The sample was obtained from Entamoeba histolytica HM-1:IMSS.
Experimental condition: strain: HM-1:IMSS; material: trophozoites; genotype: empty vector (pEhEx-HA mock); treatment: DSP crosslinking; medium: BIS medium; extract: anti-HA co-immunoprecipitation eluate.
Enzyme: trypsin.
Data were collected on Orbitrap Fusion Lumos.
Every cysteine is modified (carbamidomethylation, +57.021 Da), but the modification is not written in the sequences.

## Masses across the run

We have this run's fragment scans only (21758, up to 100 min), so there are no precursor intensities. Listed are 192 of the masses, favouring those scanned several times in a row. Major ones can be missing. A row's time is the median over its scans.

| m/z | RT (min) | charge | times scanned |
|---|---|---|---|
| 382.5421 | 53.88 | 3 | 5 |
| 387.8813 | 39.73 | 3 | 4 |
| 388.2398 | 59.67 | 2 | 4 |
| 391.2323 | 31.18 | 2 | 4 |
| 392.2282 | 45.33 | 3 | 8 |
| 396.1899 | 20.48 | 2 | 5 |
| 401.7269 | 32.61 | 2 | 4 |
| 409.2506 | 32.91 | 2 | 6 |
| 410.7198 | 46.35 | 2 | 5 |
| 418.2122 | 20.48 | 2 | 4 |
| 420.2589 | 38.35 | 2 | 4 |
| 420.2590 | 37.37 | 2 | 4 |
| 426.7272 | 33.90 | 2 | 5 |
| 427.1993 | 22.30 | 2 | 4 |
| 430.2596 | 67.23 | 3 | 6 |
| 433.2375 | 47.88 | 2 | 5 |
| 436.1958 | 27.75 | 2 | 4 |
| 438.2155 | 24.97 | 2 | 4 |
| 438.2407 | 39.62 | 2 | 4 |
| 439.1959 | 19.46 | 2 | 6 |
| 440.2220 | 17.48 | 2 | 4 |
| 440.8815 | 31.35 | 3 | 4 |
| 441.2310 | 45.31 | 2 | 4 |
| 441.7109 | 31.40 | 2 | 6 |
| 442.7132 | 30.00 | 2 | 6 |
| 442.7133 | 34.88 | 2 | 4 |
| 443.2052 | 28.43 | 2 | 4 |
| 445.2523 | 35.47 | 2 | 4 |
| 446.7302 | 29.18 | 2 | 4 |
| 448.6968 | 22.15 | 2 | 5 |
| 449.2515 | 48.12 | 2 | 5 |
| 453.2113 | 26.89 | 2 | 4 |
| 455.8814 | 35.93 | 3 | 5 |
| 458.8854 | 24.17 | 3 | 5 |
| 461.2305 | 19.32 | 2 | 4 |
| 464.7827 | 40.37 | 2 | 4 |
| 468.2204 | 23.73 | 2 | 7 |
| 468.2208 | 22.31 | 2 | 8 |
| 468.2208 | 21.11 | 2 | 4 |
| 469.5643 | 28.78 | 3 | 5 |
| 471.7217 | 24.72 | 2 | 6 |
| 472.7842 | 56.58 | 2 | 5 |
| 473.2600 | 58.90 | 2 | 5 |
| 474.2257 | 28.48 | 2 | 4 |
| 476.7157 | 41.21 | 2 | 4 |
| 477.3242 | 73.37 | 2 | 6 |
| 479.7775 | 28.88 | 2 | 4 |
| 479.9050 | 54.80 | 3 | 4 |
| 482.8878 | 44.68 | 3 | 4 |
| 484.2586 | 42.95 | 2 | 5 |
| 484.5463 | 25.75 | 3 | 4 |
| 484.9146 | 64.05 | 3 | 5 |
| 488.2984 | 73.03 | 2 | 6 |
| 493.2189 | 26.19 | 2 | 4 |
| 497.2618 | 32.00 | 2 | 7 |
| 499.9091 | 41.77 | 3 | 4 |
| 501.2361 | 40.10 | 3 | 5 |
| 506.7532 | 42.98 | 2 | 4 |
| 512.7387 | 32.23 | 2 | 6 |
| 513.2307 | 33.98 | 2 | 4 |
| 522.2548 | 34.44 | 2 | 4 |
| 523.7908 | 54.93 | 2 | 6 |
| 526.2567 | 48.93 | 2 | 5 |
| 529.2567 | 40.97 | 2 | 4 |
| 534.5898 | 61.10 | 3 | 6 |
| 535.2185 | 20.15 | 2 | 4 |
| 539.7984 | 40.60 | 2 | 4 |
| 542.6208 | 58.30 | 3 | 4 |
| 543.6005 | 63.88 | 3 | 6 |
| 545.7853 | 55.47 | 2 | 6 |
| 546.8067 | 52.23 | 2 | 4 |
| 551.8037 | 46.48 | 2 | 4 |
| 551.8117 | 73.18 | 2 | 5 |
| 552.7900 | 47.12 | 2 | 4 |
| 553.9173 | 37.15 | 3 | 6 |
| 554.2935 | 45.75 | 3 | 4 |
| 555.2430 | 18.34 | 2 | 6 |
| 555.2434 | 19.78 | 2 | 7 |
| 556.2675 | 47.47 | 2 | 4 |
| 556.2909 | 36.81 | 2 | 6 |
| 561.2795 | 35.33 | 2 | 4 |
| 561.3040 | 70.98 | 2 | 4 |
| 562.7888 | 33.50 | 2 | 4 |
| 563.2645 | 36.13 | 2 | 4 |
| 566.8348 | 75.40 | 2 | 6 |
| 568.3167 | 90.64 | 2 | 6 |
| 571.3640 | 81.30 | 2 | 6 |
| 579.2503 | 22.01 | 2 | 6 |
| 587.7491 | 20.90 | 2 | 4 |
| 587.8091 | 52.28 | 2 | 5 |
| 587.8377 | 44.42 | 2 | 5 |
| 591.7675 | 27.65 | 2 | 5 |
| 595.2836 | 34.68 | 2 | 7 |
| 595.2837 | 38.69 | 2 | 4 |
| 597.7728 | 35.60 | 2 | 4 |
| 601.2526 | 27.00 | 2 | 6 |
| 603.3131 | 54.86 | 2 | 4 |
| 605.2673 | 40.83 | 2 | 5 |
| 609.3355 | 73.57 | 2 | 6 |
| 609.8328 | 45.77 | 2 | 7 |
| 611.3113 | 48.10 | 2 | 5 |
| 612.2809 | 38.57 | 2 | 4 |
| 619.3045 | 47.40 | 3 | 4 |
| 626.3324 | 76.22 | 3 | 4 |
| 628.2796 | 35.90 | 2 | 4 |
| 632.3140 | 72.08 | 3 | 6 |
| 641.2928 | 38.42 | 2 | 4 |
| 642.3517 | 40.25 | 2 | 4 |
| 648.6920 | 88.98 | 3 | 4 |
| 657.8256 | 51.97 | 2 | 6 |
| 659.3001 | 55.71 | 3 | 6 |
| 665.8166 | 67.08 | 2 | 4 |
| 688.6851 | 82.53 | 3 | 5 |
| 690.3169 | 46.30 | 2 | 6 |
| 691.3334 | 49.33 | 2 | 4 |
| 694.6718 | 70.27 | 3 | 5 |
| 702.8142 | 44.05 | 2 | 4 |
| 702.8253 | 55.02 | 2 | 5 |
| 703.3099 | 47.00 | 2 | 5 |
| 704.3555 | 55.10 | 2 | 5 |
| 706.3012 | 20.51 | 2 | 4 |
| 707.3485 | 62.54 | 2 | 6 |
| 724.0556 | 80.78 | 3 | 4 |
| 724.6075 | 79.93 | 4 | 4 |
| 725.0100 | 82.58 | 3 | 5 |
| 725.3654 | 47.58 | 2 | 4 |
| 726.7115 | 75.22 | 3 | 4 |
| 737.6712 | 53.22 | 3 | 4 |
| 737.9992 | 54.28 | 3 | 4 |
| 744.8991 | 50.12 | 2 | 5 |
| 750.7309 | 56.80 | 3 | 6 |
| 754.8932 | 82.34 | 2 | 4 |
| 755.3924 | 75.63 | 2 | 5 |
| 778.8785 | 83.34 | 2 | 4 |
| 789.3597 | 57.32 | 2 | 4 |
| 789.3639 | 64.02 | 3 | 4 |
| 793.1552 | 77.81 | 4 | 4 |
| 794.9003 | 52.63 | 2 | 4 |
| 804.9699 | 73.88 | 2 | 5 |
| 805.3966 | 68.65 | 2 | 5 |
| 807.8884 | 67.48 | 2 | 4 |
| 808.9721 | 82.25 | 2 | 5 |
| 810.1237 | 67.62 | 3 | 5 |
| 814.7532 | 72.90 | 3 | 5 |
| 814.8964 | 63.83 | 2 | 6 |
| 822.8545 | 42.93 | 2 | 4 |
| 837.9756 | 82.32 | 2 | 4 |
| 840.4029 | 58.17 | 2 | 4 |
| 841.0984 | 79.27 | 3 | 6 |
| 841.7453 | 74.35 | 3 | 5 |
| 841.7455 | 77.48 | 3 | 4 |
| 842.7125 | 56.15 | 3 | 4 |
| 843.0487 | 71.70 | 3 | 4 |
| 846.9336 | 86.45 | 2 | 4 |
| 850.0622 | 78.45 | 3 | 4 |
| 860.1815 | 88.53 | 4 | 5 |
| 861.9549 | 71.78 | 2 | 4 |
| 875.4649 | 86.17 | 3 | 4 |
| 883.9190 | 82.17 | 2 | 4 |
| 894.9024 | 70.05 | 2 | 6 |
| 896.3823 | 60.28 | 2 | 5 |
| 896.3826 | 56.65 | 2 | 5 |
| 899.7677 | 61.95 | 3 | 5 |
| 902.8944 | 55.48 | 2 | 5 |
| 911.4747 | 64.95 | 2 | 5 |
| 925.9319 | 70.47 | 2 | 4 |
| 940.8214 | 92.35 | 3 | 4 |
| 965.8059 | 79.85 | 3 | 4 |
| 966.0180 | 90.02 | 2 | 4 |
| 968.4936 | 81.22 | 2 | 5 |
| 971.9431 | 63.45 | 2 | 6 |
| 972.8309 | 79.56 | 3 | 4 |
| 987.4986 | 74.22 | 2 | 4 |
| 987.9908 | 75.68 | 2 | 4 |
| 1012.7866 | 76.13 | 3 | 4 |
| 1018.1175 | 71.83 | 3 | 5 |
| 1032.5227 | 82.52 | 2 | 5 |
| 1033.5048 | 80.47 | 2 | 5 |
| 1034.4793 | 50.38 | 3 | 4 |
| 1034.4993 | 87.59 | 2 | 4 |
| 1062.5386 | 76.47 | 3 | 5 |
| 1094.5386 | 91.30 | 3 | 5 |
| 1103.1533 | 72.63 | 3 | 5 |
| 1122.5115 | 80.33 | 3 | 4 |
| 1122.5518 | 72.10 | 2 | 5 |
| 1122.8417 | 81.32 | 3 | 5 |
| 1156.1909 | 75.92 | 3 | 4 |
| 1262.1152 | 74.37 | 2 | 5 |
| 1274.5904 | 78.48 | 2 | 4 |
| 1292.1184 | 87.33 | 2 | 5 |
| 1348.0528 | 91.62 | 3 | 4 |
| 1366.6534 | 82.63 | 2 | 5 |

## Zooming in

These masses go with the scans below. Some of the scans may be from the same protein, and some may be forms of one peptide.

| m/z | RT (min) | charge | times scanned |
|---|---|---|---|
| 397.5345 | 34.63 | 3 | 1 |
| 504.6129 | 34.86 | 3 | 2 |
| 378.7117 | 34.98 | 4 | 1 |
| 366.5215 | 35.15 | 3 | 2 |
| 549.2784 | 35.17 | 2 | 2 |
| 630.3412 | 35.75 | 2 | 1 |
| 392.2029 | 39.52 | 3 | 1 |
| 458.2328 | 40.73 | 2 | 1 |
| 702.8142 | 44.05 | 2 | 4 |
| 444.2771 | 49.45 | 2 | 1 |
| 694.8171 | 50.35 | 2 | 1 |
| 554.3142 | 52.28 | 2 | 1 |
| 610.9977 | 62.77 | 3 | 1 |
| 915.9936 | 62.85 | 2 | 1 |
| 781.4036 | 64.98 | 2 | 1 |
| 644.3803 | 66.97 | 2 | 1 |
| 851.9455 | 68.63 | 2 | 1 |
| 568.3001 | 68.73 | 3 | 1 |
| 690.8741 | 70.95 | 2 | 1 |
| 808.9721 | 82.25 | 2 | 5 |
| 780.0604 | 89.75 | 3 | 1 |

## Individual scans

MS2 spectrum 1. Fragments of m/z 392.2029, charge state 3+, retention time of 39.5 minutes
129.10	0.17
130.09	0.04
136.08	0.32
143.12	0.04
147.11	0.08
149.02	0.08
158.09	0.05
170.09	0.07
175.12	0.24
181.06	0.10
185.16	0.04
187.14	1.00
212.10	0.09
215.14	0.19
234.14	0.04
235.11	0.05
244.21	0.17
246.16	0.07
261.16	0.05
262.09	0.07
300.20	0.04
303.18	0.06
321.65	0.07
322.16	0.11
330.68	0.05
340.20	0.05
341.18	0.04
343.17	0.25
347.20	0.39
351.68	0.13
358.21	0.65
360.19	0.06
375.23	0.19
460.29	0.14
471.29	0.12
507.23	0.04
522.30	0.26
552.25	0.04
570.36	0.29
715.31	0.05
First choice: MKEYYITAR
Probability: 99%
Could also be: none in contention
Explained peaks:
129.10	0.17 n/a
130.09	0.04 n/a
136.08	0.32 imm Y
143.12	0.04 n/a
147.11	0.08 n/a
149.02	0.08 n/a
158.09	0.05 y1-NH3
170.09	0.07 n/a
175.12	0.24 y1
181.06	0.10 n/a
185.16	0.04 n/a
187.14	1.00 n/a
212.10	0.09 n/a
215.14	0.19 n/a
234.14	0.04 n/a
235.11	0.05 n/a
244.21	0.17 n/a
246.16	0.07 y2
261.16	0.05 n/a
262.09	0.07 n/a
300.20	0.04 n/a
303.18	0.06 y5-H2O++
321.65	0.07 n/a
322.16	0.11 n/a
330.68	0.05 n/a
340.20	0.05 n/a
341.18	0.04 n/a
343.17	0.25 n/a
347.20	0.39 y3
351.68	0.13 n/a
358.21	0.65 n/a
360.19	0.06 n/a
375.23	0.19 n/a
460.29	0.14 y4
471.29	0.12 n/a
507.23	0.04 n/a
522.30	0.26 n/a
552.25	0.04 b4
570.36	0.29 n/a
715.31	0.05 b5

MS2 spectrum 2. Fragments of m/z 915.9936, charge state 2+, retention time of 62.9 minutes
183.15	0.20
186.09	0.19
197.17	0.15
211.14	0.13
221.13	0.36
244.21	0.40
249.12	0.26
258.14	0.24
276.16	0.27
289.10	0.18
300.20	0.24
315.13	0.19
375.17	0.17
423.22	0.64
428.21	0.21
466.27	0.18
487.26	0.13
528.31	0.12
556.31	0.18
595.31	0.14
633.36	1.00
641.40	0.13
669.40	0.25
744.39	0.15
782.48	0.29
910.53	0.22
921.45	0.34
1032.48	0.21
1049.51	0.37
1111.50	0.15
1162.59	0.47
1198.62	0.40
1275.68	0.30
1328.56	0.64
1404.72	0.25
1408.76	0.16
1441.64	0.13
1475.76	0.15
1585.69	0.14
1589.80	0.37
First choice: KINAELLQCQPIFEK
Probability: 99%
Could also be: none in contention
Explained peaks:
183.15	0.20 internal-PI-CO
186.09	0.19 internal-NA
197.17	0.15 n/a
211.14	0.13 internal-PI
221.13	0.36 n/a
244.21	0.40 n/a
249.12	0.26 n/a
258.14	0.24 y2-H2O
276.16	0.27 y2
289.10	0.18 internal-QC
300.20	0.24 n/a
315.13	0.19 internal-NAE
375.17	0.17 n/a
423.22	0.64 y3
428.21	0.21 internal-INAE
466.27	0.18 n/a
487.26	0.13 internal-PIFE
528.31	0.12 a5
556.31	0.18 b5
595.31	0.14 n/a
633.36	1.00 y5
641.40	0.13 a6
669.40	0.25 b6
744.39	0.15 y6-NH3
782.48	0.29 b7
910.53	0.22 b8
921.45	0.34 y7
1032.48	0.21 y8-NH3
1049.51	0.37 y8
1111.50	0.15 n/a
1162.59	0.47 y9
1198.62	0.40 b10
1275.68	0.30 y10
1328.56	0.64 n/a
1404.72	0.25 y11
1408.76	0.16 b12
1441.64	0.13 n/a
1475.76	0.15 y12
1585.69	0.14 n/a
1589.80	0.37 y13

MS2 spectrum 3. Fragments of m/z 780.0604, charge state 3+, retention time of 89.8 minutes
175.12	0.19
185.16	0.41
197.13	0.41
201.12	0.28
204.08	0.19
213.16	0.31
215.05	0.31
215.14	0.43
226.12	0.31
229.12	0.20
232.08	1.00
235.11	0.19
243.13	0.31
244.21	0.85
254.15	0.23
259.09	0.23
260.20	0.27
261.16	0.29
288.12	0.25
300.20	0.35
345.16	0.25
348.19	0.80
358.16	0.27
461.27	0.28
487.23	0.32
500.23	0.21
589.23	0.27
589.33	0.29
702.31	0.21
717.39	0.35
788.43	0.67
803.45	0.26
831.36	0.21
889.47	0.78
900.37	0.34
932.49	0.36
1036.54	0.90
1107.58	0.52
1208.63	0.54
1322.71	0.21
First choice: ACLEDIESVLTAFTAQQISNK
Probability: 99%
Could also be: none in contention
Explained peaks:
175.12	0.19 n/a
185.16	0.41 internal-VL-CO
197.13	0.41 internal-LT-H2O
201.12	0.28 internal-IS
204.08	0.19 a2
213.16	0.31 internal-VL
215.05	0.31 n/a
215.14	0.43 internal-LT
226.12	0.31 n/a
229.12	0.20 internal-DI
232.08	1.00 b2
235.11	0.19 n/a
243.13	0.31 internal-LE
244.21	0.85 n/a
254.15	0.23 n/a
259.09	0.23 n/a
260.20	0.27 n/a
261.16	0.29 y2
288.12	0.25 n/a
300.20	0.35 n/a
345.16	0.25 b3
348.19	0.80 y3
358.16	0.27 internal-LED
461.27	0.28 y4
487.23	0.32 n/a
500.23	0.21 n/a
589.23	0.27 b5
589.33	0.29 y5
702.31	0.21 b6
717.39	0.35 y6
788.43	0.67 y7
803.45	0.26 n/a
831.36	0.21 b7
889.47	0.78 y8
900.37	0.34 b8-H2O
932.49	0.36 n/a
1036.54	0.90 y9
1107.58	0.52 y10
1208.63	0.54 y11
1322.71	0.21 n/a

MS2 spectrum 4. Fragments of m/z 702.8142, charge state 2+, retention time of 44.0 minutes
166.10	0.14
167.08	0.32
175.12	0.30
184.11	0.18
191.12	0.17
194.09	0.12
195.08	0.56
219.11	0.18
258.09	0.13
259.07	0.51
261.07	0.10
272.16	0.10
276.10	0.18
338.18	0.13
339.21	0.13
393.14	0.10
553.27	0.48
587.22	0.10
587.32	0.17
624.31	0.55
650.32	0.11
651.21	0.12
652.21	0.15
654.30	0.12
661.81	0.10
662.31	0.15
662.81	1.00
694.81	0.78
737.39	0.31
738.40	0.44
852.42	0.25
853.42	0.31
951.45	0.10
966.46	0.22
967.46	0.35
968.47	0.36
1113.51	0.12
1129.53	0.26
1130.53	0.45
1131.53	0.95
First choice: QM(+15.99)YNDLASQYR
Probability: 99%
Could also be: none in contention
Explained peaks:
166.10	0.14 n/a
167.08	0.32 n/a
175.12	0.30 y1
184.11	0.18 n/a
191.12	0.17 n/a
194.09	0.12 n/a
195.08	0.56 n/a
219.11	0.18 n/a
258.09	0.13 b2-H2O
259.07	0.51 b2-NH3
261.07	0.10 n/a
272.16	0.10 internal-LAS
276.10	0.18 b2
338.18	0.13 y2
339.21	0.13 n/a
393.14	0.10 internal-YND
553.27	0.48 y4
587.22	0.10 n/a
587.32	0.17 n/a
624.31	0.55 y5
650.32	0.11 n/a
651.21	0.12 b5-NH3
652.21	0.15 n/a
654.30	0.12 n/a
661.81	0.10 n/a
662.31	0.15 n/a
662.81	1.00 n/a
694.81	0.78 n/a
737.39	0.31 y6
738.40	0.44 n/a
852.42	0.25 y7
853.42	0.31 n/a
951.45	0.10 n/a
966.46	0.22 y8
967.46	0.35 n/a
968.47	0.36 n/a
1113.51	0.12 n/a
1129.53	0.26 y9
1130.53	0.45 n/a
1131.53	0.95 n/a

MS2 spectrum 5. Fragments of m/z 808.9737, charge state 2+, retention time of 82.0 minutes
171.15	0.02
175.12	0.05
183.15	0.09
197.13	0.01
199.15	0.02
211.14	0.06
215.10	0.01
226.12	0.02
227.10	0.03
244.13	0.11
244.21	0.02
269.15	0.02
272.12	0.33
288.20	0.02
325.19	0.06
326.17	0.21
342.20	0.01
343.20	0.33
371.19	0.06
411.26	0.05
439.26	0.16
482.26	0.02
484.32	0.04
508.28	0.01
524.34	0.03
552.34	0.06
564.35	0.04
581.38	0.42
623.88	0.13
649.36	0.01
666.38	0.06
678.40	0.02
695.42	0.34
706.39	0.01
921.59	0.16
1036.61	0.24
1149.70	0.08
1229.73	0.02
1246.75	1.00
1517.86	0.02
First choice: no confident match

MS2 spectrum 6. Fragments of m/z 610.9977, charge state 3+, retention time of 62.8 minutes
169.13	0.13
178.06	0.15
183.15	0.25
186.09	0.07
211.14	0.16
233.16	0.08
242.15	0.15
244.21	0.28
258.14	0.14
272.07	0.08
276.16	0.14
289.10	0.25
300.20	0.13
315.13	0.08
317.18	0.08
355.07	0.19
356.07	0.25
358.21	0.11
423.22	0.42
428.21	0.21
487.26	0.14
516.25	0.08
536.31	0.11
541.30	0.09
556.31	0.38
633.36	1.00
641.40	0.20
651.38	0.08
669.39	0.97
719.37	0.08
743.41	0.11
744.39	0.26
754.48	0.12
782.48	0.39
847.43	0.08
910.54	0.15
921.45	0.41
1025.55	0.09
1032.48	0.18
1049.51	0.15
Same neutral mass as scan 2, at another charge and at about the same time. Shared peaks include scan 2's b6, b7, b8, y2, y3, y5, y7 and y8.
First choice: KINAELLQCQPIFEK
Probability: 99%
Could also be: none in contention
Explained peaks:
169.13	0.13 n/a
178.06	0.15 n/a
183.15	0.25 internal-PI-CO
186.09	0.07 internal-NA
211.14	0.16 internal-PI
233.16	0.08 n/a
242.15	0.15 internal-LQ
244.21	0.28 n/a
258.14	0.14 y2-H2O
272.07	0.08 n/a
276.16	0.14 y2
289.10	0.25 internal-QC
300.20	0.13 n/a
315.13	0.08 internal-NAE
317.18	0.08 y5++
355.07	0.19 n/a
356.07	0.25 n/a
358.21	0.11 internal-PIF
423.22	0.42 y3
428.21	0.21 internal-INAE
487.26	0.14 internal-PIFE
516.25	0.08 y8-H2O++
536.31	0.11 y4
541.30	0.09 n/a
556.31	0.38 b5
633.36	1.00 y5
641.40	0.20 a6
651.38	0.08 b6-H2O
669.39	0.97 b6
719.37	0.08 n/a
743.41	0.11 y6-H2O
744.39	0.26 y6-NH3
754.48	0.12 a7
782.48	0.39 b7
847.43	0.08 n/a
910.54	0.15 b8
921.45	0.41 y7
1025.55	0.09 n/a
1032.48	0.18 y8-NH3
1049.51	0.15 y8

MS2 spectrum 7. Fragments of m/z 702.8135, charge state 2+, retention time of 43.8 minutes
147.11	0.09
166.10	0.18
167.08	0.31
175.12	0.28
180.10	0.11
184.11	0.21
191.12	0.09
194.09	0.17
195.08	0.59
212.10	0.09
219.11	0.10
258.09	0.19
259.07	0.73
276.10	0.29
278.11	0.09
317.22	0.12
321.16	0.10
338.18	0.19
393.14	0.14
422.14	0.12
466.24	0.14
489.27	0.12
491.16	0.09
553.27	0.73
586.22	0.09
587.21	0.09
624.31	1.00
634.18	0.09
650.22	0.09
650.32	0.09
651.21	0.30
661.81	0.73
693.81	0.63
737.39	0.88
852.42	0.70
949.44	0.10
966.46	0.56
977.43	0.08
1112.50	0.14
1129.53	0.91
Same precursor as scan 4 and at about the same time. Recurring here: that scan's y1, y2, y4, y5, y6, y7, y8 and y9.
First choice: QM(+15.99)YNDLASQYR
Probability: 99%
Could also be: none in contention
Explained peaks:
147.11	0.09 n/a
166.10	0.18 n/a
167.08	0.31 n/a
175.12	0.28 y1
180.10	0.11 n/a
184.11	0.21 n/a
191.12	0.09 n/a
194.09	0.17 n/a
195.08	0.59 n/a
212.10	0.09 b2-CH4SO
219.11	0.10 n/a
258.09	0.19 b2-H2O
259.07	0.73 b2-NH3
276.10	0.29 b2
278.11	0.09 internal-YN
317.22	0.12 n/a
321.16	0.10 y2-NH3
338.18	0.19 y2
393.14	0.14 internal-YND
422.14	0.12 b3-NH3
466.24	0.14 y3
489.27	0.12 n/a
491.16	0.09 n/a
553.27	0.73 y4
586.22	0.09 n/a
587.21	0.09 n/a
624.31	1.00 y5
634.18	0.09 n/a
650.22	0.09 b5-H2O
650.32	0.09 n/a
651.21	0.30 b5-NH3
661.81	0.73 n/a
693.81	0.63 precursor-H2O++
737.39	0.88 y6
852.42	0.70 y7
949.44	0.10 y8-NH3
966.46	0.56 y8
977.43	0.08 n/a
1112.50	0.14 y9-NH3
1129.53	0.91 y9

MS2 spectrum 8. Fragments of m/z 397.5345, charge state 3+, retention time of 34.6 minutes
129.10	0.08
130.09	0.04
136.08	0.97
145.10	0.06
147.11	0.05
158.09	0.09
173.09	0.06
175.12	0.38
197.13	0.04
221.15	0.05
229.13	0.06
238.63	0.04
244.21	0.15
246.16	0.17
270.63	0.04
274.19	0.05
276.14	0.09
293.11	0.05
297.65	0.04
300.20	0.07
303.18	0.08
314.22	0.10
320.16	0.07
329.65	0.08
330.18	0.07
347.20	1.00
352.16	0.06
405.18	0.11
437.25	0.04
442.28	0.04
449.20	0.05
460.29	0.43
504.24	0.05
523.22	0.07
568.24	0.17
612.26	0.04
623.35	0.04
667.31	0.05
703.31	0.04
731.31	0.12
Relative to scan 1, this peptide measures about 15.99 Da heavier. The peaks in common include that scan's y1, y2, y3 and y4. Shifted by that mass: scan 1's b4 to 568.24, b5 to 731.31.
First choice: M(+15.99)KEYYITAR
Probability: 99%
Could also be: none in contention
Explained peaks:
129.10	0.08 n/a
130.09	0.04 n/a
136.08	0.97 imm Y
145.10	0.06 internal-TA-CO
147.11	0.05 n/a
158.09	0.09 y1-NH3
173.09	0.06 internal-TA
175.12	0.38 y1
197.13	0.04 n/a
221.15	0.05 n/a
229.13	0.06 y2-NH3
238.63	0.04 n/a
244.21	0.15 n/a
246.16	0.17 y2
270.63	0.04 n/a
274.19	0.05 n/a
276.14	0.09 b2
293.11	0.05 internal-EY
297.65	0.04 n/a
300.20	0.07 n/a
303.18	0.08 y5-H2O++
314.22	0.10 n/a
320.16	0.07 n/a
329.65	0.08 n/a
330.18	0.07 y3-NH3
347.20	1.00 y3
352.16	0.06 n/a
405.18	0.11 b3
437.25	0.04 n/a
442.28	0.04 y4-H2O
449.20	0.05 n/a
460.29	0.43 y4
504.24	0.05 b4-CH4SO
523.22	0.07 n/a
568.24	0.17 b4
612.26	0.04 n/a
623.35	0.04 y5
667.31	0.05 b5-CH4SO
703.31	0.04 a5
731.31	0.12 b5

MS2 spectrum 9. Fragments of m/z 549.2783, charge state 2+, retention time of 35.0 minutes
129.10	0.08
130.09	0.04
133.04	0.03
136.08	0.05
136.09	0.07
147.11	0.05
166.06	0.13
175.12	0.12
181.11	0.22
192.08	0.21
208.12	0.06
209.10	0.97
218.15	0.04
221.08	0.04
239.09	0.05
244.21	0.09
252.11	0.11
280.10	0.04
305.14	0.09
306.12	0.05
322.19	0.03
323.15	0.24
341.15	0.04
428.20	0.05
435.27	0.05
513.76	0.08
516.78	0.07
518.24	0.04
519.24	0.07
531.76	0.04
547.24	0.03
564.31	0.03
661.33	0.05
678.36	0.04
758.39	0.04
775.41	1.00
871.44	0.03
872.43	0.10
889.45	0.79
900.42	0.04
First choice: AHNPNEIFR
Probability: 99%
Could also be: none in contention
Explained peaks:
129.10	0.08 n/a
130.09	0.04 n/a
133.04	0.03 n/a
136.08	0.05 n/a
136.09	0.07 n/a
147.11	0.05 n/a
166.06	0.13 n/a
175.12	0.12 y1
181.11	0.22 a2
192.08	0.21 n/a
208.12	0.06 n/a
209.10	0.97 b2
218.15	0.04 n/a
221.08	0.04 n/a
239.09	0.05 n/a
244.21	0.09 n/a
252.11	0.11 internal-HN
280.10	0.04 n/a
305.14	0.09 b3-H2O
306.12	0.05 b3-NH3
322.19	0.03 y2
323.15	0.24 b3
341.15	0.04 internal-PNE
428.20	0.05 n/a
435.27	0.05 y3
513.76	0.08 y8++
516.78	0.07 n/a
518.24	0.04 n/a
519.24	0.07 n/a
531.76	0.04 n/a
547.24	0.03 n/a
564.31	0.03 y4
661.33	0.05 y5-NH3
678.36	0.04 y5
758.39	0.04 y6-NH3
775.41	1.00 y6
871.44	0.03 y7-H2O
872.43	0.10 y7-NH3
889.45	0.79 y7
900.42	0.04 n/a

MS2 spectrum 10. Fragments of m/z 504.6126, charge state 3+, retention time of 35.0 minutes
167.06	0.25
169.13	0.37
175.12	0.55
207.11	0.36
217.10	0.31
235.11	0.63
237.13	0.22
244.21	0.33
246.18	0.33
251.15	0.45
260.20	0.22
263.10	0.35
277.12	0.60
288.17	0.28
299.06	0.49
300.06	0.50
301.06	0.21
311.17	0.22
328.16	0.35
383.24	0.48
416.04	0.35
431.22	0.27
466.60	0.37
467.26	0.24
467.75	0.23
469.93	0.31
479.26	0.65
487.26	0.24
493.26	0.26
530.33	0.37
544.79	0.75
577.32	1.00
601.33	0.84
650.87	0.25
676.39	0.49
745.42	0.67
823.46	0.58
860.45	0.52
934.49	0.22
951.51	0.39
First choice: NPVLHQFVGHHVK
Probability: 99%
Could also be: none in contention
Explained peaks:
167.06	0.25 n/a
169.13	0.37 n/a
175.12	0.55 n/a
207.11	0.36 n/a
217.10	0.31 n/a
235.11	0.63 n/a
237.13	0.22 n/a
244.21	0.33 n/a
246.18	0.33 y2
251.15	0.45 n/a
260.20	0.22 n/a
263.10	0.35 n/a
277.12	0.60 n/a
288.17	0.28 n/a
299.06	0.49 n/a
300.06	0.50 n/a
301.06	0.21 n/a
311.17	0.22 b3
328.16	0.35 n/a
383.24	0.48 y3
416.04	0.35 n/a
431.22	0.27 internal-VGHH
466.60	0.37 y12+++
467.26	0.24 n/a
467.75	0.23 y8-NH3++
469.93	0.31 n/a
479.26	0.65 n/a
487.26	0.24 n/a
493.26	0.26 n/a
530.33	0.37 n/a
544.79	0.75 y9++
577.32	1.00 y5
601.33	0.84 y10++
650.87	0.25 y11++
676.39	0.49 y6
745.42	0.67 n/a
823.46	0.58 y7
860.45	0.52 n/a
934.49	0.22 y8-NH3
951.51	0.39 y8

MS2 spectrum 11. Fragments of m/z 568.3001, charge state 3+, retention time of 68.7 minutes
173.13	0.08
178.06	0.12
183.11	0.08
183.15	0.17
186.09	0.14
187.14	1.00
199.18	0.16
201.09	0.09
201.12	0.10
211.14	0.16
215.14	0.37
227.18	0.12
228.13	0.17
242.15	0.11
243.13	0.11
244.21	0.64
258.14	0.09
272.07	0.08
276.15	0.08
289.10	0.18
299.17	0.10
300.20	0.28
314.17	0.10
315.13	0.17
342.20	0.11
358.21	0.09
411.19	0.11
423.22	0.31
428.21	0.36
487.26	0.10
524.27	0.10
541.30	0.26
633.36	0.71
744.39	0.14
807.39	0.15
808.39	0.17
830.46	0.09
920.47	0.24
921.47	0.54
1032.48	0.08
Relative to scan 6, the neutral mass is about 128.09 Da lighter. Recurring here: scan 6's y2, y3 and y5. Shifted by that mass: scan 6's b5 to 428.21 (b4 here), b6 to 541.30 (b5 here).
First choice: INAELLQCQPIFEK
Probability: 99%
Could also be: none in contention
Explained peaks:
173.13	0.08 n/a
178.06	0.12 n/a
183.11	0.08 n/a
183.15	0.17 n/a
186.09	0.14 n/a
187.14	1.00 n/a
199.18	0.16 n/a
201.09	0.09 n/a
201.12	0.10 n/a
211.14	0.16 n/a
215.14	0.37 n/a
227.18	0.12 n/a
228.13	0.17 b2
242.15	0.11 n/a
243.13	0.11 n/a
244.21	0.64 n/a
258.14	0.09 y2-H2O
272.07	0.08 n/a
276.15	0.08 y2
289.10	0.18 n/a
299.17	0.10 b3
300.20	0.28 n/a
314.17	0.10 internal-AEL
315.13	0.17 internal-NAE
342.20	0.11 n/a
358.21	0.09 internal-PIF
411.19	0.11 b4-NH3
423.22	0.31 y3
428.21	0.36 b4
487.26	0.10 internal-PIFE
524.27	0.10 b5-NH3
541.30	0.26 b5
633.36	0.71 y5
744.39	0.14 y6-NH3
807.39	0.15 n/a
808.39	0.17 n/a
830.46	0.09 n/a
920.47	0.24 n/a
921.47	0.54 n/a
1032.48	0.08 y8-NH3

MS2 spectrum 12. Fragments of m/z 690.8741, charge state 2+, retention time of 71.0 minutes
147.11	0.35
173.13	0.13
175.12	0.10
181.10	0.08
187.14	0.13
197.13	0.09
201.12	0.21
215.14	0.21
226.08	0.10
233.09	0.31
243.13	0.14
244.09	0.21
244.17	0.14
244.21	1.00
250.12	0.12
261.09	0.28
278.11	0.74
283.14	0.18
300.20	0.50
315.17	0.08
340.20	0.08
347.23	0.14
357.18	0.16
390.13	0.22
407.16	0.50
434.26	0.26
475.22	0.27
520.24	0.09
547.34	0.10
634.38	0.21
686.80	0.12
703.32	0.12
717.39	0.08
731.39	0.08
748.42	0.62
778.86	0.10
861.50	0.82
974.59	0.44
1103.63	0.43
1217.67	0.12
First choice: YNELLNSLSSIK
Probability: 99%
Could also be: none in contention
Explained peaks:
147.11	0.35 y1
173.13	0.13 internal-SL-CO
175.12	0.10 n/a
181.10	0.08 n/a
187.14	0.13 n/a
197.13	0.09 n/a
201.12	0.21 internal-SL
215.14	0.21 internal-EL-CO
226.08	0.10 internal-NE-H2O
233.09	0.31 n/a
243.13	0.14 internal-EL
244.09	0.21 internal-NE
244.17	0.14 n/a
244.21	1.00 n/a
250.12	0.12 a2
261.09	0.28 b2-NH3
278.11	0.74 b2
283.14	0.18 n/a
300.20	0.50 n/a
315.17	0.08 internal-LNS
340.20	0.08 n/a
347.23	0.14 y3
357.18	0.16 internal-NEL
390.13	0.22 b3-NH3
407.16	0.50 b3
434.26	0.26 y4
475.22	0.27 n/a
520.24	0.09 b4
547.34	0.10 y5
634.38	0.21 y6
686.80	0.12 n/a
703.32	0.12 n/a
717.39	0.08 n/a
731.39	0.08 y7-NH3
748.42	0.62 y7
778.86	0.10 n/a
861.50	0.82 y8
974.59	0.44 y9
1103.63	0.43 y10
1217.67	0.12 y11

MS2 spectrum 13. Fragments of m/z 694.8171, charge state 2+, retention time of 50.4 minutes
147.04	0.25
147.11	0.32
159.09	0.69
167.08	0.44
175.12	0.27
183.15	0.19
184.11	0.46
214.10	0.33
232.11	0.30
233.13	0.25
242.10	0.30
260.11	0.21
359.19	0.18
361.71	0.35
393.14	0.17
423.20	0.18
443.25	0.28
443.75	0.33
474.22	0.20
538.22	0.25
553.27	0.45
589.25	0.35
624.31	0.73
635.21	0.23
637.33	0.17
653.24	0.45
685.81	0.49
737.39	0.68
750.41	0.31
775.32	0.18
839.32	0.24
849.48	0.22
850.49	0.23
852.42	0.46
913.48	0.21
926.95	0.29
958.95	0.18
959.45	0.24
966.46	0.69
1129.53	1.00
Compared with scan 7, the neutral mass is about 15.99 Da lighter. Shared peaks include that scan's y1, y4, y5, y6, y7, y8 and y9. Shifted by that mass: that scan's b2 to 260.11.
First choice: QMYNDLASQYR
Probability: 99%
Could also be: none in contention
Explained peaks:
147.04	0.25 n/a
147.11	0.32 n/a
159.09	0.69 n/a
167.08	0.44 n/a
175.12	0.27 y1
183.15	0.19 n/a
184.11	0.46 n/a
214.10	0.33 n/a
232.11	0.30 a2
233.13	0.25 n/a
242.10	0.30 b2-H2O
260.11	0.21 b2
359.19	0.18 n/a
361.71	0.35 n/a
393.14	0.17 internal-YND
423.20	0.18 n/a
443.25	0.28 n/a
443.75	0.33 n/a
474.22	0.20 n/a
538.22	0.25 n/a
553.27	0.45 y4
589.25	0.35 n/a
624.31	0.73 y5
635.21	0.23 b5-NH3
637.33	0.17 n/a
653.24	0.45 n/a
685.81	0.49 precursor-H2O++
737.39	0.68 y6
750.41	0.31 n/a
775.32	0.18 n/a
839.32	0.24 n/a
849.48	0.22 n/a
850.49	0.23 n/a
852.42	0.46 y7
913.48	0.21 n/a
926.95	0.29 n/a
958.95	0.18 n/a
959.45	0.24 n/a
966.46	0.69 y8
1129.53	1.00 y9

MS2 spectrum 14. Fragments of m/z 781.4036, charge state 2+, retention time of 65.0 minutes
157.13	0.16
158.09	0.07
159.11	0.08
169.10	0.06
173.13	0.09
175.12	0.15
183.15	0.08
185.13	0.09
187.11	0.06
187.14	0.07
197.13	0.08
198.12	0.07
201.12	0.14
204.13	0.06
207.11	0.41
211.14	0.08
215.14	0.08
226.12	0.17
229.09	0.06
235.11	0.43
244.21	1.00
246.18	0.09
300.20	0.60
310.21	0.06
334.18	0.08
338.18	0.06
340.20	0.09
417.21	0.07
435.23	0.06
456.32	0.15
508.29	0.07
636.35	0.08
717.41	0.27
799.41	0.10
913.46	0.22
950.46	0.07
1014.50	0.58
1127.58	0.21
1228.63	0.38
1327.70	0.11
First choice: AYVTLTNYQGLYR
Probability: 99%
Could also be: none in contention
Explained peaks:
157.13	0.16 n/a
158.09	0.07 y1-NH3
159.11	0.08 n/a
169.10	0.06 n/a
173.13	0.09 internal-VT-CO
175.12	0.15 y1
183.15	0.08 n/a
185.13	0.09 n/a
187.11	0.06 n/a
187.14	0.07 internal-TL-CO
197.13	0.08 internal-TL-H2O
198.12	0.07 n/a
201.12	0.14 internal-VT
204.13	0.06 n/a
207.11	0.41 a2
211.14	0.08 n/a
215.14	0.08 internal-TL
226.12	0.17 n/a
229.09	0.06 n/a
235.11	0.43 b2
244.21	1.00 n/a
246.18	0.09 n/a
300.20	0.60 n/a
310.21	0.06 n/a
334.18	0.08 b3
338.18	0.06 y2
340.20	0.09 n/a
417.21	0.07 b4-H2O
435.23	0.06 b4
456.32	0.15 n/a
508.29	0.07 y4
636.35	0.08 y5
717.41	0.27 n/a
799.41	0.10 y6
913.46	0.22 y7
950.46	0.07 n/a
1014.50	0.58 y8
1127.58	0.21 y9
1228.63	0.38 y10
1327.70	0.11 y11

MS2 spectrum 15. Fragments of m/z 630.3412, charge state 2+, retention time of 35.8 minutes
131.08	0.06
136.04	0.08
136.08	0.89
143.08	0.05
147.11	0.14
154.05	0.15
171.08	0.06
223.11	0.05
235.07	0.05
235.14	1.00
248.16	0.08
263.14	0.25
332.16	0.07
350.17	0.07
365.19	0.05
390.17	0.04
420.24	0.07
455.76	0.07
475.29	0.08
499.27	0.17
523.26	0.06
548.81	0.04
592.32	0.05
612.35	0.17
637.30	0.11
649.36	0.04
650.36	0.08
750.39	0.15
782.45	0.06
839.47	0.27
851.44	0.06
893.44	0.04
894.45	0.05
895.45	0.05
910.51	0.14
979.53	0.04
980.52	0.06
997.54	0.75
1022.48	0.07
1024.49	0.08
First choice: YVSAGGIHNITK
Probability: 99%
Could also be: none in contention
Explained peaks:
131.08	0.06 n/a
136.04	0.08 n/a
136.08	0.89 imm Y
143.08	0.05 n/a
147.11	0.14 y1
154.05	0.15 n/a
171.08	0.06 n/a
223.11	0.05 n/a
235.07	0.05 n/a
235.14	1.00 a2
248.16	0.08 y2
263.14	0.25 b2
332.16	0.07 b3-H2O
350.17	0.07 b3
365.19	0.05 internal-IHN
390.17	0.04 n/a
420.24	0.07 y8++
455.76	0.07 y9++
475.29	0.08 y4
499.27	0.17 y10++
523.26	0.06 n/a
548.81	0.04 y11++
592.32	0.05 n/a
612.35	0.17 y5
637.30	0.11 n/a
649.36	0.04 n/a
650.36	0.08 n/a
750.39	0.15 n/a
782.45	0.06 y7
839.47	0.27 y8
851.44	0.06 n/a
893.44	0.04 n/a
894.45	0.05 n/a
895.45	0.05 n/a
910.51	0.14 y9
979.53	0.04 y10-H2O
980.52	0.06 y10-NH3
997.54	0.75 y10
1022.48	0.07 n/a
1024.49	0.08 n/a

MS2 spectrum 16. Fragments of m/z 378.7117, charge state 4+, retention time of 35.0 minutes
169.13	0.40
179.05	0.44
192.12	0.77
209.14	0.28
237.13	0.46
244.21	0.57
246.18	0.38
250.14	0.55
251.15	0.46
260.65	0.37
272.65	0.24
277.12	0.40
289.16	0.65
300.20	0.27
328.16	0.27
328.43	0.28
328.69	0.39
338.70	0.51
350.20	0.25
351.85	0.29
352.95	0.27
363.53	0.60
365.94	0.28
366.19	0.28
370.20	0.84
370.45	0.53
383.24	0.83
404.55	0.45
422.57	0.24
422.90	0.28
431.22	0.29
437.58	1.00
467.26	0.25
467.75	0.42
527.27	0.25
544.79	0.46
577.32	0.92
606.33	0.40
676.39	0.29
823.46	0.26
The same neutral mass as scan 10, in a different charge state and at about the same time. Recurring here: that scan's y2, y3, y5, y6, y7 and y9++.
First choice: NPVLHQFVGHHVK
Probability: 99%
Could also be: none in contention
Explained peaks:
169.13	0.40 n/a
179.05	0.44 n/a
192.12	0.77 y3++
209.14	0.28 n/a
237.13	0.46 n/a
244.21	0.57 n/a
246.18	0.38 y2
250.14	0.55 n/a
251.15	0.46 n/a
260.65	0.37 y4++
272.65	0.24 b5-NH3++
277.12	0.40 n/a
289.16	0.65 y5++
300.20	0.27 n/a
328.16	0.27 n/a
328.43	0.28 n/a
328.69	0.39 n/a
338.70	0.51 y6++
350.20	0.25 y12++++
351.85	0.29 n/a
352.95	0.27 n/a
363.53	0.60 y9+++
365.94	0.28 n/a
366.19	0.28 n/a
370.20	0.84 n/a
370.45	0.53 n/a
383.24	0.83 y3
404.55	0.45 n/a
422.57	0.24 n/a
422.90	0.28 n/a
431.22	0.29 internal-VGHH
437.58	1.00 n/a
467.26	0.25 n/a
467.75	0.42 y8-NH3++
527.27	0.25 n/a
544.79	0.46 y9++
577.32	0.92 y5
606.33	0.40 n/a
676.39	0.29 y6
823.46	0.26 y7

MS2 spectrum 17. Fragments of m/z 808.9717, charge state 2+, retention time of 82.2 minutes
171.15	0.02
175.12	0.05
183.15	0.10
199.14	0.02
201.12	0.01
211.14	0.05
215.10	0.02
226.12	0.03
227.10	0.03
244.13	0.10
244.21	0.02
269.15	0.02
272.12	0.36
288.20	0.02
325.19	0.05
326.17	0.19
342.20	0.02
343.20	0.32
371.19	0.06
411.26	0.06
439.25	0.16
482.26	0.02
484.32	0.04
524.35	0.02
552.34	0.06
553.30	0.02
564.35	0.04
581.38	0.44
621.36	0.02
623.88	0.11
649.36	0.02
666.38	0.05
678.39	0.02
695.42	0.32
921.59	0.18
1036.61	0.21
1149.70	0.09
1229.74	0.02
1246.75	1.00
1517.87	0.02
First choice: no confident match

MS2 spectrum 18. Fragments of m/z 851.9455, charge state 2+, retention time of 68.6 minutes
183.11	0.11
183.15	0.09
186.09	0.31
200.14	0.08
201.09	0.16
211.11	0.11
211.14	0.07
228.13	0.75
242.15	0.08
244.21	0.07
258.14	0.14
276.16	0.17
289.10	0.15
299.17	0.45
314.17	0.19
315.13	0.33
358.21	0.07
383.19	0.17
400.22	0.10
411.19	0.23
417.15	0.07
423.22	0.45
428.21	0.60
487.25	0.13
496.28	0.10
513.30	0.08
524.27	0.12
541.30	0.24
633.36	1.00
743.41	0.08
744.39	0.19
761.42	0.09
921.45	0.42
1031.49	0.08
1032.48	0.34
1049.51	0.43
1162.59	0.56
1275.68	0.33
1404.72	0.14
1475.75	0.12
Same neutral mass as scan 11, in a different charge state and at about the same time. Shared peaks include that scan's b2, b3, b4, b5, y2, y3 and y5.
First choice: INAELLQCQPIFEK
Probability: 99%
Could also be: none in contention
Explained peaks:
183.11	0.11 n/a
183.15	0.09 internal-PI-CO
186.09	0.31 internal-NA
200.14	0.08 a2
201.09	0.16 internal-AE
211.11	0.11 b2-NH3
211.14	0.07 internal-PI
228.13	0.75 b2
242.15	0.08 internal-LQ
244.21	0.07 n/a
258.14	0.14 y2-H2O
276.16	0.17 y2
289.10	0.15 internal-QC
299.17	0.45 b3
314.17	0.19 internal-AEL
315.13	0.33 internal-NAE
358.21	0.07 internal-PIF
383.19	0.17 n/a
400.22	0.10 a4
411.19	0.23 b4-NH3
417.15	0.07 internal-QCQ
423.22	0.45 y3
428.21	0.60 b4
487.25	0.13 internal-PIFE
496.28	0.10 n/a
513.30	0.08 a5
524.27	0.12 b5-NH3
541.30	0.24 b5
633.36	1.00 y5
743.41	0.08 y6-H2O
744.39	0.19 y6-NH3
761.42	0.09 y6
921.45	0.42 y7
1031.49	0.08 y8-H2O
1032.48	0.34 y8-NH3
1049.51	0.43 y8
1162.59	0.56 y9
1275.68	0.33 y10
1404.72	0.14 y11
1475.75	0.12 y12

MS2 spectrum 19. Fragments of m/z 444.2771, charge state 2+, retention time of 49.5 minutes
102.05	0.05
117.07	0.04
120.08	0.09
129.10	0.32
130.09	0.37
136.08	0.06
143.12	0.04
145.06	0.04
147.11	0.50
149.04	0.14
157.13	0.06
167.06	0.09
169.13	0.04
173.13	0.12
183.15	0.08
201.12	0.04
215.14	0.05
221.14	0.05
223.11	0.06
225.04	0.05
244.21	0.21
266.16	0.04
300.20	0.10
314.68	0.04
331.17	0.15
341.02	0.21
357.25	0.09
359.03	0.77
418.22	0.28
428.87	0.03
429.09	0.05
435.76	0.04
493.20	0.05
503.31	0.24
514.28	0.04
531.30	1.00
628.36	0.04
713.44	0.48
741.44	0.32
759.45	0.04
First choice: RFNLPIK
Probability: 95%
Could also be: none in contention
Explained peaks:
102.05	0.05 n/a
117.07	0.04 n/a
120.08	0.09 imm F
129.10	0.32 y1-H2O
130.09	0.37 y1-NH3
136.08	0.06 n/a
143.12	0.04 n/a
145.06	0.04 n/a
147.11	0.50 y1
149.04	0.14 n/a
157.13	0.06 n/a
167.06	0.09 n/a
169.13	0.04 n/a
173.13	0.12 n/a
183.15	0.08 n/a
201.12	0.04 n/a
215.14	0.05 n/a
221.14	0.05 n/a
223.11	0.06 n/a
225.04	0.05 n/a
244.21	0.21 n/a
266.16	0.04 b4++
300.20	0.10 n/a
314.68	0.04 b5++
331.17	0.15 n/a
341.02	0.21 n/a
357.25	0.09 y3
359.03	0.77 n/a
418.22	0.28 b3
428.87	0.03 n/a
429.09	0.05 n/a
435.76	0.04 precursor-NH3++
493.20	0.05 n/a
503.31	0.24 a4
514.28	0.04 b4-NH3
531.30	1.00 b4
628.36	0.04 b5
713.44	0.48 a6
741.44	0.32 b6
759.45	0.04 n/a

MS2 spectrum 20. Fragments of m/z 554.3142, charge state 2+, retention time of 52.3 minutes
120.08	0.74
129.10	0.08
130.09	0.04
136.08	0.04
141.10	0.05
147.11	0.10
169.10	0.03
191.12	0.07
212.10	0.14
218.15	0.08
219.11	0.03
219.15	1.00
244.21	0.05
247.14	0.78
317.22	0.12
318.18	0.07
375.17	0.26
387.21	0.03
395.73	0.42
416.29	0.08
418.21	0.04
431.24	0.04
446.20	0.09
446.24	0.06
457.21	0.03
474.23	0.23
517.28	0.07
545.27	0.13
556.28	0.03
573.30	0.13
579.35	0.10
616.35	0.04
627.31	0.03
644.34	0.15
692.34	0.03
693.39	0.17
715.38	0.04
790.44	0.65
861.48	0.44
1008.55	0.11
First choice: VFAPNYVVAK
Probability: 99%
Could also be: none in contention
Explained peaks:
120.08	0.74 imm F
129.10	0.08 y1-H2O
130.09	0.04 y1-NH3
136.08	0.04 imm Y
141.10	0.05 internal-AP-CO
147.11	0.10 y1
169.10	0.03 internal-AP
191.12	0.07 internal-FA-CO
212.10	0.14 internal-PN
218.15	0.08 y2
219.11	0.03 internal-FA
219.15	1.00 a2
244.21	0.05 n/a
247.14	0.78 b2
317.22	0.12 y3
318.18	0.07 b3
375.17	0.26 internal-PNY
387.21	0.03 y7-NH3++
395.73	0.42 y7++
416.29	0.08 y4
418.21	0.04 n/a
431.24	0.04 y8++
446.20	0.09 internal-APNY
446.24	0.06 n/a
457.21	0.03 n/a
474.23	0.23 internal-PNYV
517.28	0.07 n/a
545.27	0.13 n/a
556.28	0.03 n/a
573.30	0.13 internal-PNYVV
579.35	0.10 y5
616.35	0.04 n/a
627.31	0.03 n/a
644.34	0.15 internal-PNYVVA
692.34	0.03 b6
693.39	0.17 y6
715.38	0.04 n/a
790.44	0.65 y7
861.48	0.44 y8
1008.55	0.11 y9

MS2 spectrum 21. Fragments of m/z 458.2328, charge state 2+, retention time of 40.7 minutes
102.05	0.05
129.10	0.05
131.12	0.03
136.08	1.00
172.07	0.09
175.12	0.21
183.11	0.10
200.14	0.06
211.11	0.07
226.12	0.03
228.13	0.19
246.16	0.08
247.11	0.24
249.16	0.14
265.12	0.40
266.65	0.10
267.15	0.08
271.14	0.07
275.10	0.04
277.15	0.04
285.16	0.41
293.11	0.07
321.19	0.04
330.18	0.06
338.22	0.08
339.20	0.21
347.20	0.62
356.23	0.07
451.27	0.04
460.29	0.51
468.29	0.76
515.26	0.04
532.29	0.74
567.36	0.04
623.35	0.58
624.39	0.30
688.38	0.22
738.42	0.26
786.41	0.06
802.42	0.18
Relative to scan 1, this peptide measures about 259.14 Da lighter. The peaks in common include scan 1's y1, y2, y3 and y4. Shifted by that mass: that scan's b4 to 293.11 (b2 here).
First choice: EYYITAR
Probability: 99%
Could also be: none in contention
Explained peaks:
102.05	0.05 a1
129.10	0.05 n/a
131.12	0.03 n/a
136.08	1.00 imm Y
172.07	0.09 n/a
175.12	0.21 y1
183.11	0.10 n/a
200.14	0.06 n/a
211.11	0.07 n/a
226.12	0.03 n/a
228.13	0.19 n/a
246.16	0.08 y2
247.11	0.24 n/a
249.16	0.14 internal-YI-CO
265.12	0.40 a2
266.65	0.10 n/a
267.15	0.08 n/a
271.14	0.07 n/a
275.10	0.04 b2-H2O
277.15	0.04 internal-YI
285.16	0.41 n/a
293.11	0.07 b2
321.19	0.04 n/a
330.18	0.06 y3-NH3
338.22	0.08 n/a
339.20	0.21 n/a
347.20	0.62 y3
356.23	0.07 n/a
451.27	0.04 n/a
460.29	0.51 y4
468.29	0.76 n/a
515.26	0.04 n/a
532.29	0.74 n/a
567.36	0.04 n/a
623.35	0.58 y5
624.39	0.30 n/a
688.38	0.22 n/a
738.42	0.26 n/a
786.41	0.06 y6
802.42	0.18 n/a
Another precursor seems to contribute: INGVPLM(+15.99)R (2+, m/z 458.26): 228.13 = b2 | 285.16 = b3 | 532.29 = y4 | 688.38 = y6 | 802.42 = y7

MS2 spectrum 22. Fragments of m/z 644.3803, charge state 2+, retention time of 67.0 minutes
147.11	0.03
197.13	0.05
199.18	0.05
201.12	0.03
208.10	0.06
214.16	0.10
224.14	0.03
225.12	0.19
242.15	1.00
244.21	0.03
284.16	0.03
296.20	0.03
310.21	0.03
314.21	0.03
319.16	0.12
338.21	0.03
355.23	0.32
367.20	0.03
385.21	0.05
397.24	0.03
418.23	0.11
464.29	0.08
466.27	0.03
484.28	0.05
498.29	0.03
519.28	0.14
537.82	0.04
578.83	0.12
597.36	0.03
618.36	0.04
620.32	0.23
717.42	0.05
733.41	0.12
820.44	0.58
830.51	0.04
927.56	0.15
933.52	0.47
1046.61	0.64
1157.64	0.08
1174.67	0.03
First choice: IQLISITTVGDK
Probability: 99%
Could also be: none in contention
Explained peaks:
147.11	0.03 y1
197.13	0.05 n/a
199.18	0.05 n/a
201.12	0.03 internal-IS
208.10	0.06 n/a
214.16	0.10 a2
224.14	0.03 b2-H2O
225.12	0.19 b2-NH3
242.15	1.00 b2
244.21	0.03 n/a
284.16	0.03 n/a
296.20	0.03 internal-LIS-H2O
310.21	0.03 n/a
314.21	0.03 internal-LIS
319.16	0.12 y3
338.21	0.03 b3-NH3
355.23	0.32 b3
367.20	0.03 n/a
385.21	0.05 n/a
397.24	0.03 n/a
418.23	0.11 y4
464.29	0.08 n/a
466.27	0.03 n/a
484.28	0.05 n/a
498.29	0.03 n/a
519.28	0.14 y5
537.82	0.04 n/a
578.83	0.12 y11-H2O++
597.36	0.03 n/a
618.36	0.04 n/a
620.32	0.23 y6
717.42	0.05 n/a
733.41	0.12 y7
820.44	0.58 y8
830.51	0.04 n/a
927.56	0.15 n/a
933.52	0.47 y9
1046.61	0.64 y10
1157.64	0.08 y11-NH3
1174.67	0.03 y11
Another precursor seems to contribute: LTFPLVSDIKR (2+, m/z 644.89): 618.36 = y5 | 717.42 = y6 | 830.51 = y7 | 927.56 = y8

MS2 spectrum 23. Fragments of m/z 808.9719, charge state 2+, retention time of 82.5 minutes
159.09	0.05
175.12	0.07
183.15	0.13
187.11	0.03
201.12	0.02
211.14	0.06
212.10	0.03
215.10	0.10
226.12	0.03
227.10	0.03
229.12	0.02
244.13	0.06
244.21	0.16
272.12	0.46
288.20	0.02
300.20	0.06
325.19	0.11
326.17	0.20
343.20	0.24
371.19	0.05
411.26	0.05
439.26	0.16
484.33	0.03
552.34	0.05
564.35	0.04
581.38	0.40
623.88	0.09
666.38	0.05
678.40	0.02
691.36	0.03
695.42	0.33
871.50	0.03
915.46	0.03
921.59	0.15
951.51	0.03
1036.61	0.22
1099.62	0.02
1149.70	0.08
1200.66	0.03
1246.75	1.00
First choice: not identified

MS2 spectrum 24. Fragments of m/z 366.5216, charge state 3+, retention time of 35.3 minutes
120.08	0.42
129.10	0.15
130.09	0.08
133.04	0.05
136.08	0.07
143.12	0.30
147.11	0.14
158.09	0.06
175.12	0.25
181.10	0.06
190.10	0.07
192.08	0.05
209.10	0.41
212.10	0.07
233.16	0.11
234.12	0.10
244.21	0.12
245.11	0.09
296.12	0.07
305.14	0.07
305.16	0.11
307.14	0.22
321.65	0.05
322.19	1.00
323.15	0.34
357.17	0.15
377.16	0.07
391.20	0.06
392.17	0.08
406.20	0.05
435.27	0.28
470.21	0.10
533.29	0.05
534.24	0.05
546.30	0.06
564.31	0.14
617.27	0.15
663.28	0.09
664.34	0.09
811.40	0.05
Same neutral mass as scan 9, at another charge and at about the same time. Shared peaks include scan 9's b2, b3, y1, y2, y3 and y4.
First choice: AHNPNEIFR
Probability: 99%
Could also be: none in contention
Explained peaks:
120.08	0.42 imm F
129.10	0.15 n/a
130.09	0.08 n/a
133.04	0.05 n/a
136.08	0.07 n/a
143.12	0.30 n/a
147.11	0.14 n/a
158.09	0.06 y1-NH3
175.12	0.25 y1
181.10	0.06 n/a
190.10	0.07 n/a
192.08	0.05 n/a
209.10	0.41 b2
212.10	0.07 internal-NP
233.16	0.11 n/a
234.12	0.10 n/a
244.21	0.12 n/a
245.11	0.09 n/a
296.12	0.07 n/a
305.14	0.07 b3-H2O
305.16	0.11 y2-NH3
307.14	0.22 n/a
321.65	0.05 n/a
322.19	1.00 y2
323.15	0.34 b3
357.17	0.15 n/a
377.16	0.07 n/a
391.20	0.06 n/a
392.17	0.08 n/a
406.20	0.05 n/a
435.27	0.28 y3
470.21	0.10 n/a
533.29	0.05 n/a
534.24	0.05 b5
546.30	0.06 y4-H2O
564.31	0.14 y4
617.27	0.15 n/a
663.28	0.09 b6
664.34	0.09 n/a
811.40	0.05 n/a

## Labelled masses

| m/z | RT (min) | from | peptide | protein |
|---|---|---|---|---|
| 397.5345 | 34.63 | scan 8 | M(+15.99)KEYYITAR | 60S ribosomal protein L18a (C4LXZ0) |
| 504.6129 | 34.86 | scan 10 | NPVLHQFVGHHVK | 60S ribosomal protein L18a (C4LXZ0) |
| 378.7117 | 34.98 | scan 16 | NPVLHQFVGHHVK | 60S ribosomal protein L18a (C4LXZ0) |
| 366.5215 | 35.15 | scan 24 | AHNPNEIFR | 60S ribosomal protein L18a (C4LXZ0) |
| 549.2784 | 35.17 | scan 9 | AHNPNEIFR | 60S ribosomal protein L18a (C4LXZ0) |
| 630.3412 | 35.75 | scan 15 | YVSAGGIHNITK | 60S ribosomal protein L18a (C4LXZ0) |
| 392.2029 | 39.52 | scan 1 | MKEYYITAR | 60S ribosomal protein L18a (C4LXZ0) |
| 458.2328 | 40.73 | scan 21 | EYYITAR | 60S ribosomal protein L18a (C4LXZ0) |
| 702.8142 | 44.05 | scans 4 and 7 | QM(+15.99)YNDLASQYR | 60S ribosomal protein L18a (C4LXZ0) |
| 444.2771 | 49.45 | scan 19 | RFNLPIK | 60S ribosomal protein L18a (C4LXZ0) |
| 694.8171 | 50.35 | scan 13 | QMYNDLASQYR | 60S ribosomal protein L18a (C4LXZ0) |
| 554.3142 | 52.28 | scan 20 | VFAPNYVVAK | 60S ribosomal protein L18a (C4LXZ0) |
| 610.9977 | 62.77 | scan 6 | KINAELLQCQPIFEK | 60S ribosomal protein L18a (C4LXZ0) |
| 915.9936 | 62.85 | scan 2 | KINAELLQCQPIFEK | 60S ribosomal protein L18a (C4LXZ0) |
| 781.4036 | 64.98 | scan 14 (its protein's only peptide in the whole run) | AYVTLTNYQGLYR | Uncharacterized protein (C4LSJ9) (rests on one peptide) |
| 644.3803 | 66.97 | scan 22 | IQLISITTVGDK | 60S ribosomal protein L18a (C4LXZ0) |
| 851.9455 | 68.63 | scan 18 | INAELLQCQPIFEK | 60S ribosomal protein L18a (C4LXZ0) |
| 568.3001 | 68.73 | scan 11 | INAELLQCQPIFEK | 60S ribosomal protein L18a (C4LXZ0) |
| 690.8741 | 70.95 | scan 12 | YNELLNSLSSIK | Exocyst complex component 2 (C4M2W7) |
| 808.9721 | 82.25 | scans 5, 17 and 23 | no label | - |
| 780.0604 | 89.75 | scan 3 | ACLEDIESVLTAFTAQQISNK | Exocyst complex component 2 (C4M2W7) |

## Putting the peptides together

- Scans 1, 2, 4, 6, 7, 8, 9, 10, 11, 13, 15, 16, 18, 19, 20, 21, 22 and 24: 11 peptides of 60S ribosomal protein L18a (EHI_035600, C4LXZ0). These scans cover residues 1-9, 14-22, 25-34, 49-63, 77-88, 101-111, 117-128, 132-144 and 158-164 of its 173 residues.
- Scans 3 and 12: 2 peptides of Exocyst complex component 2 (EHI_048540, C4M2W7). These scans cover residues 163-174 and 568-588 of its 973 residues.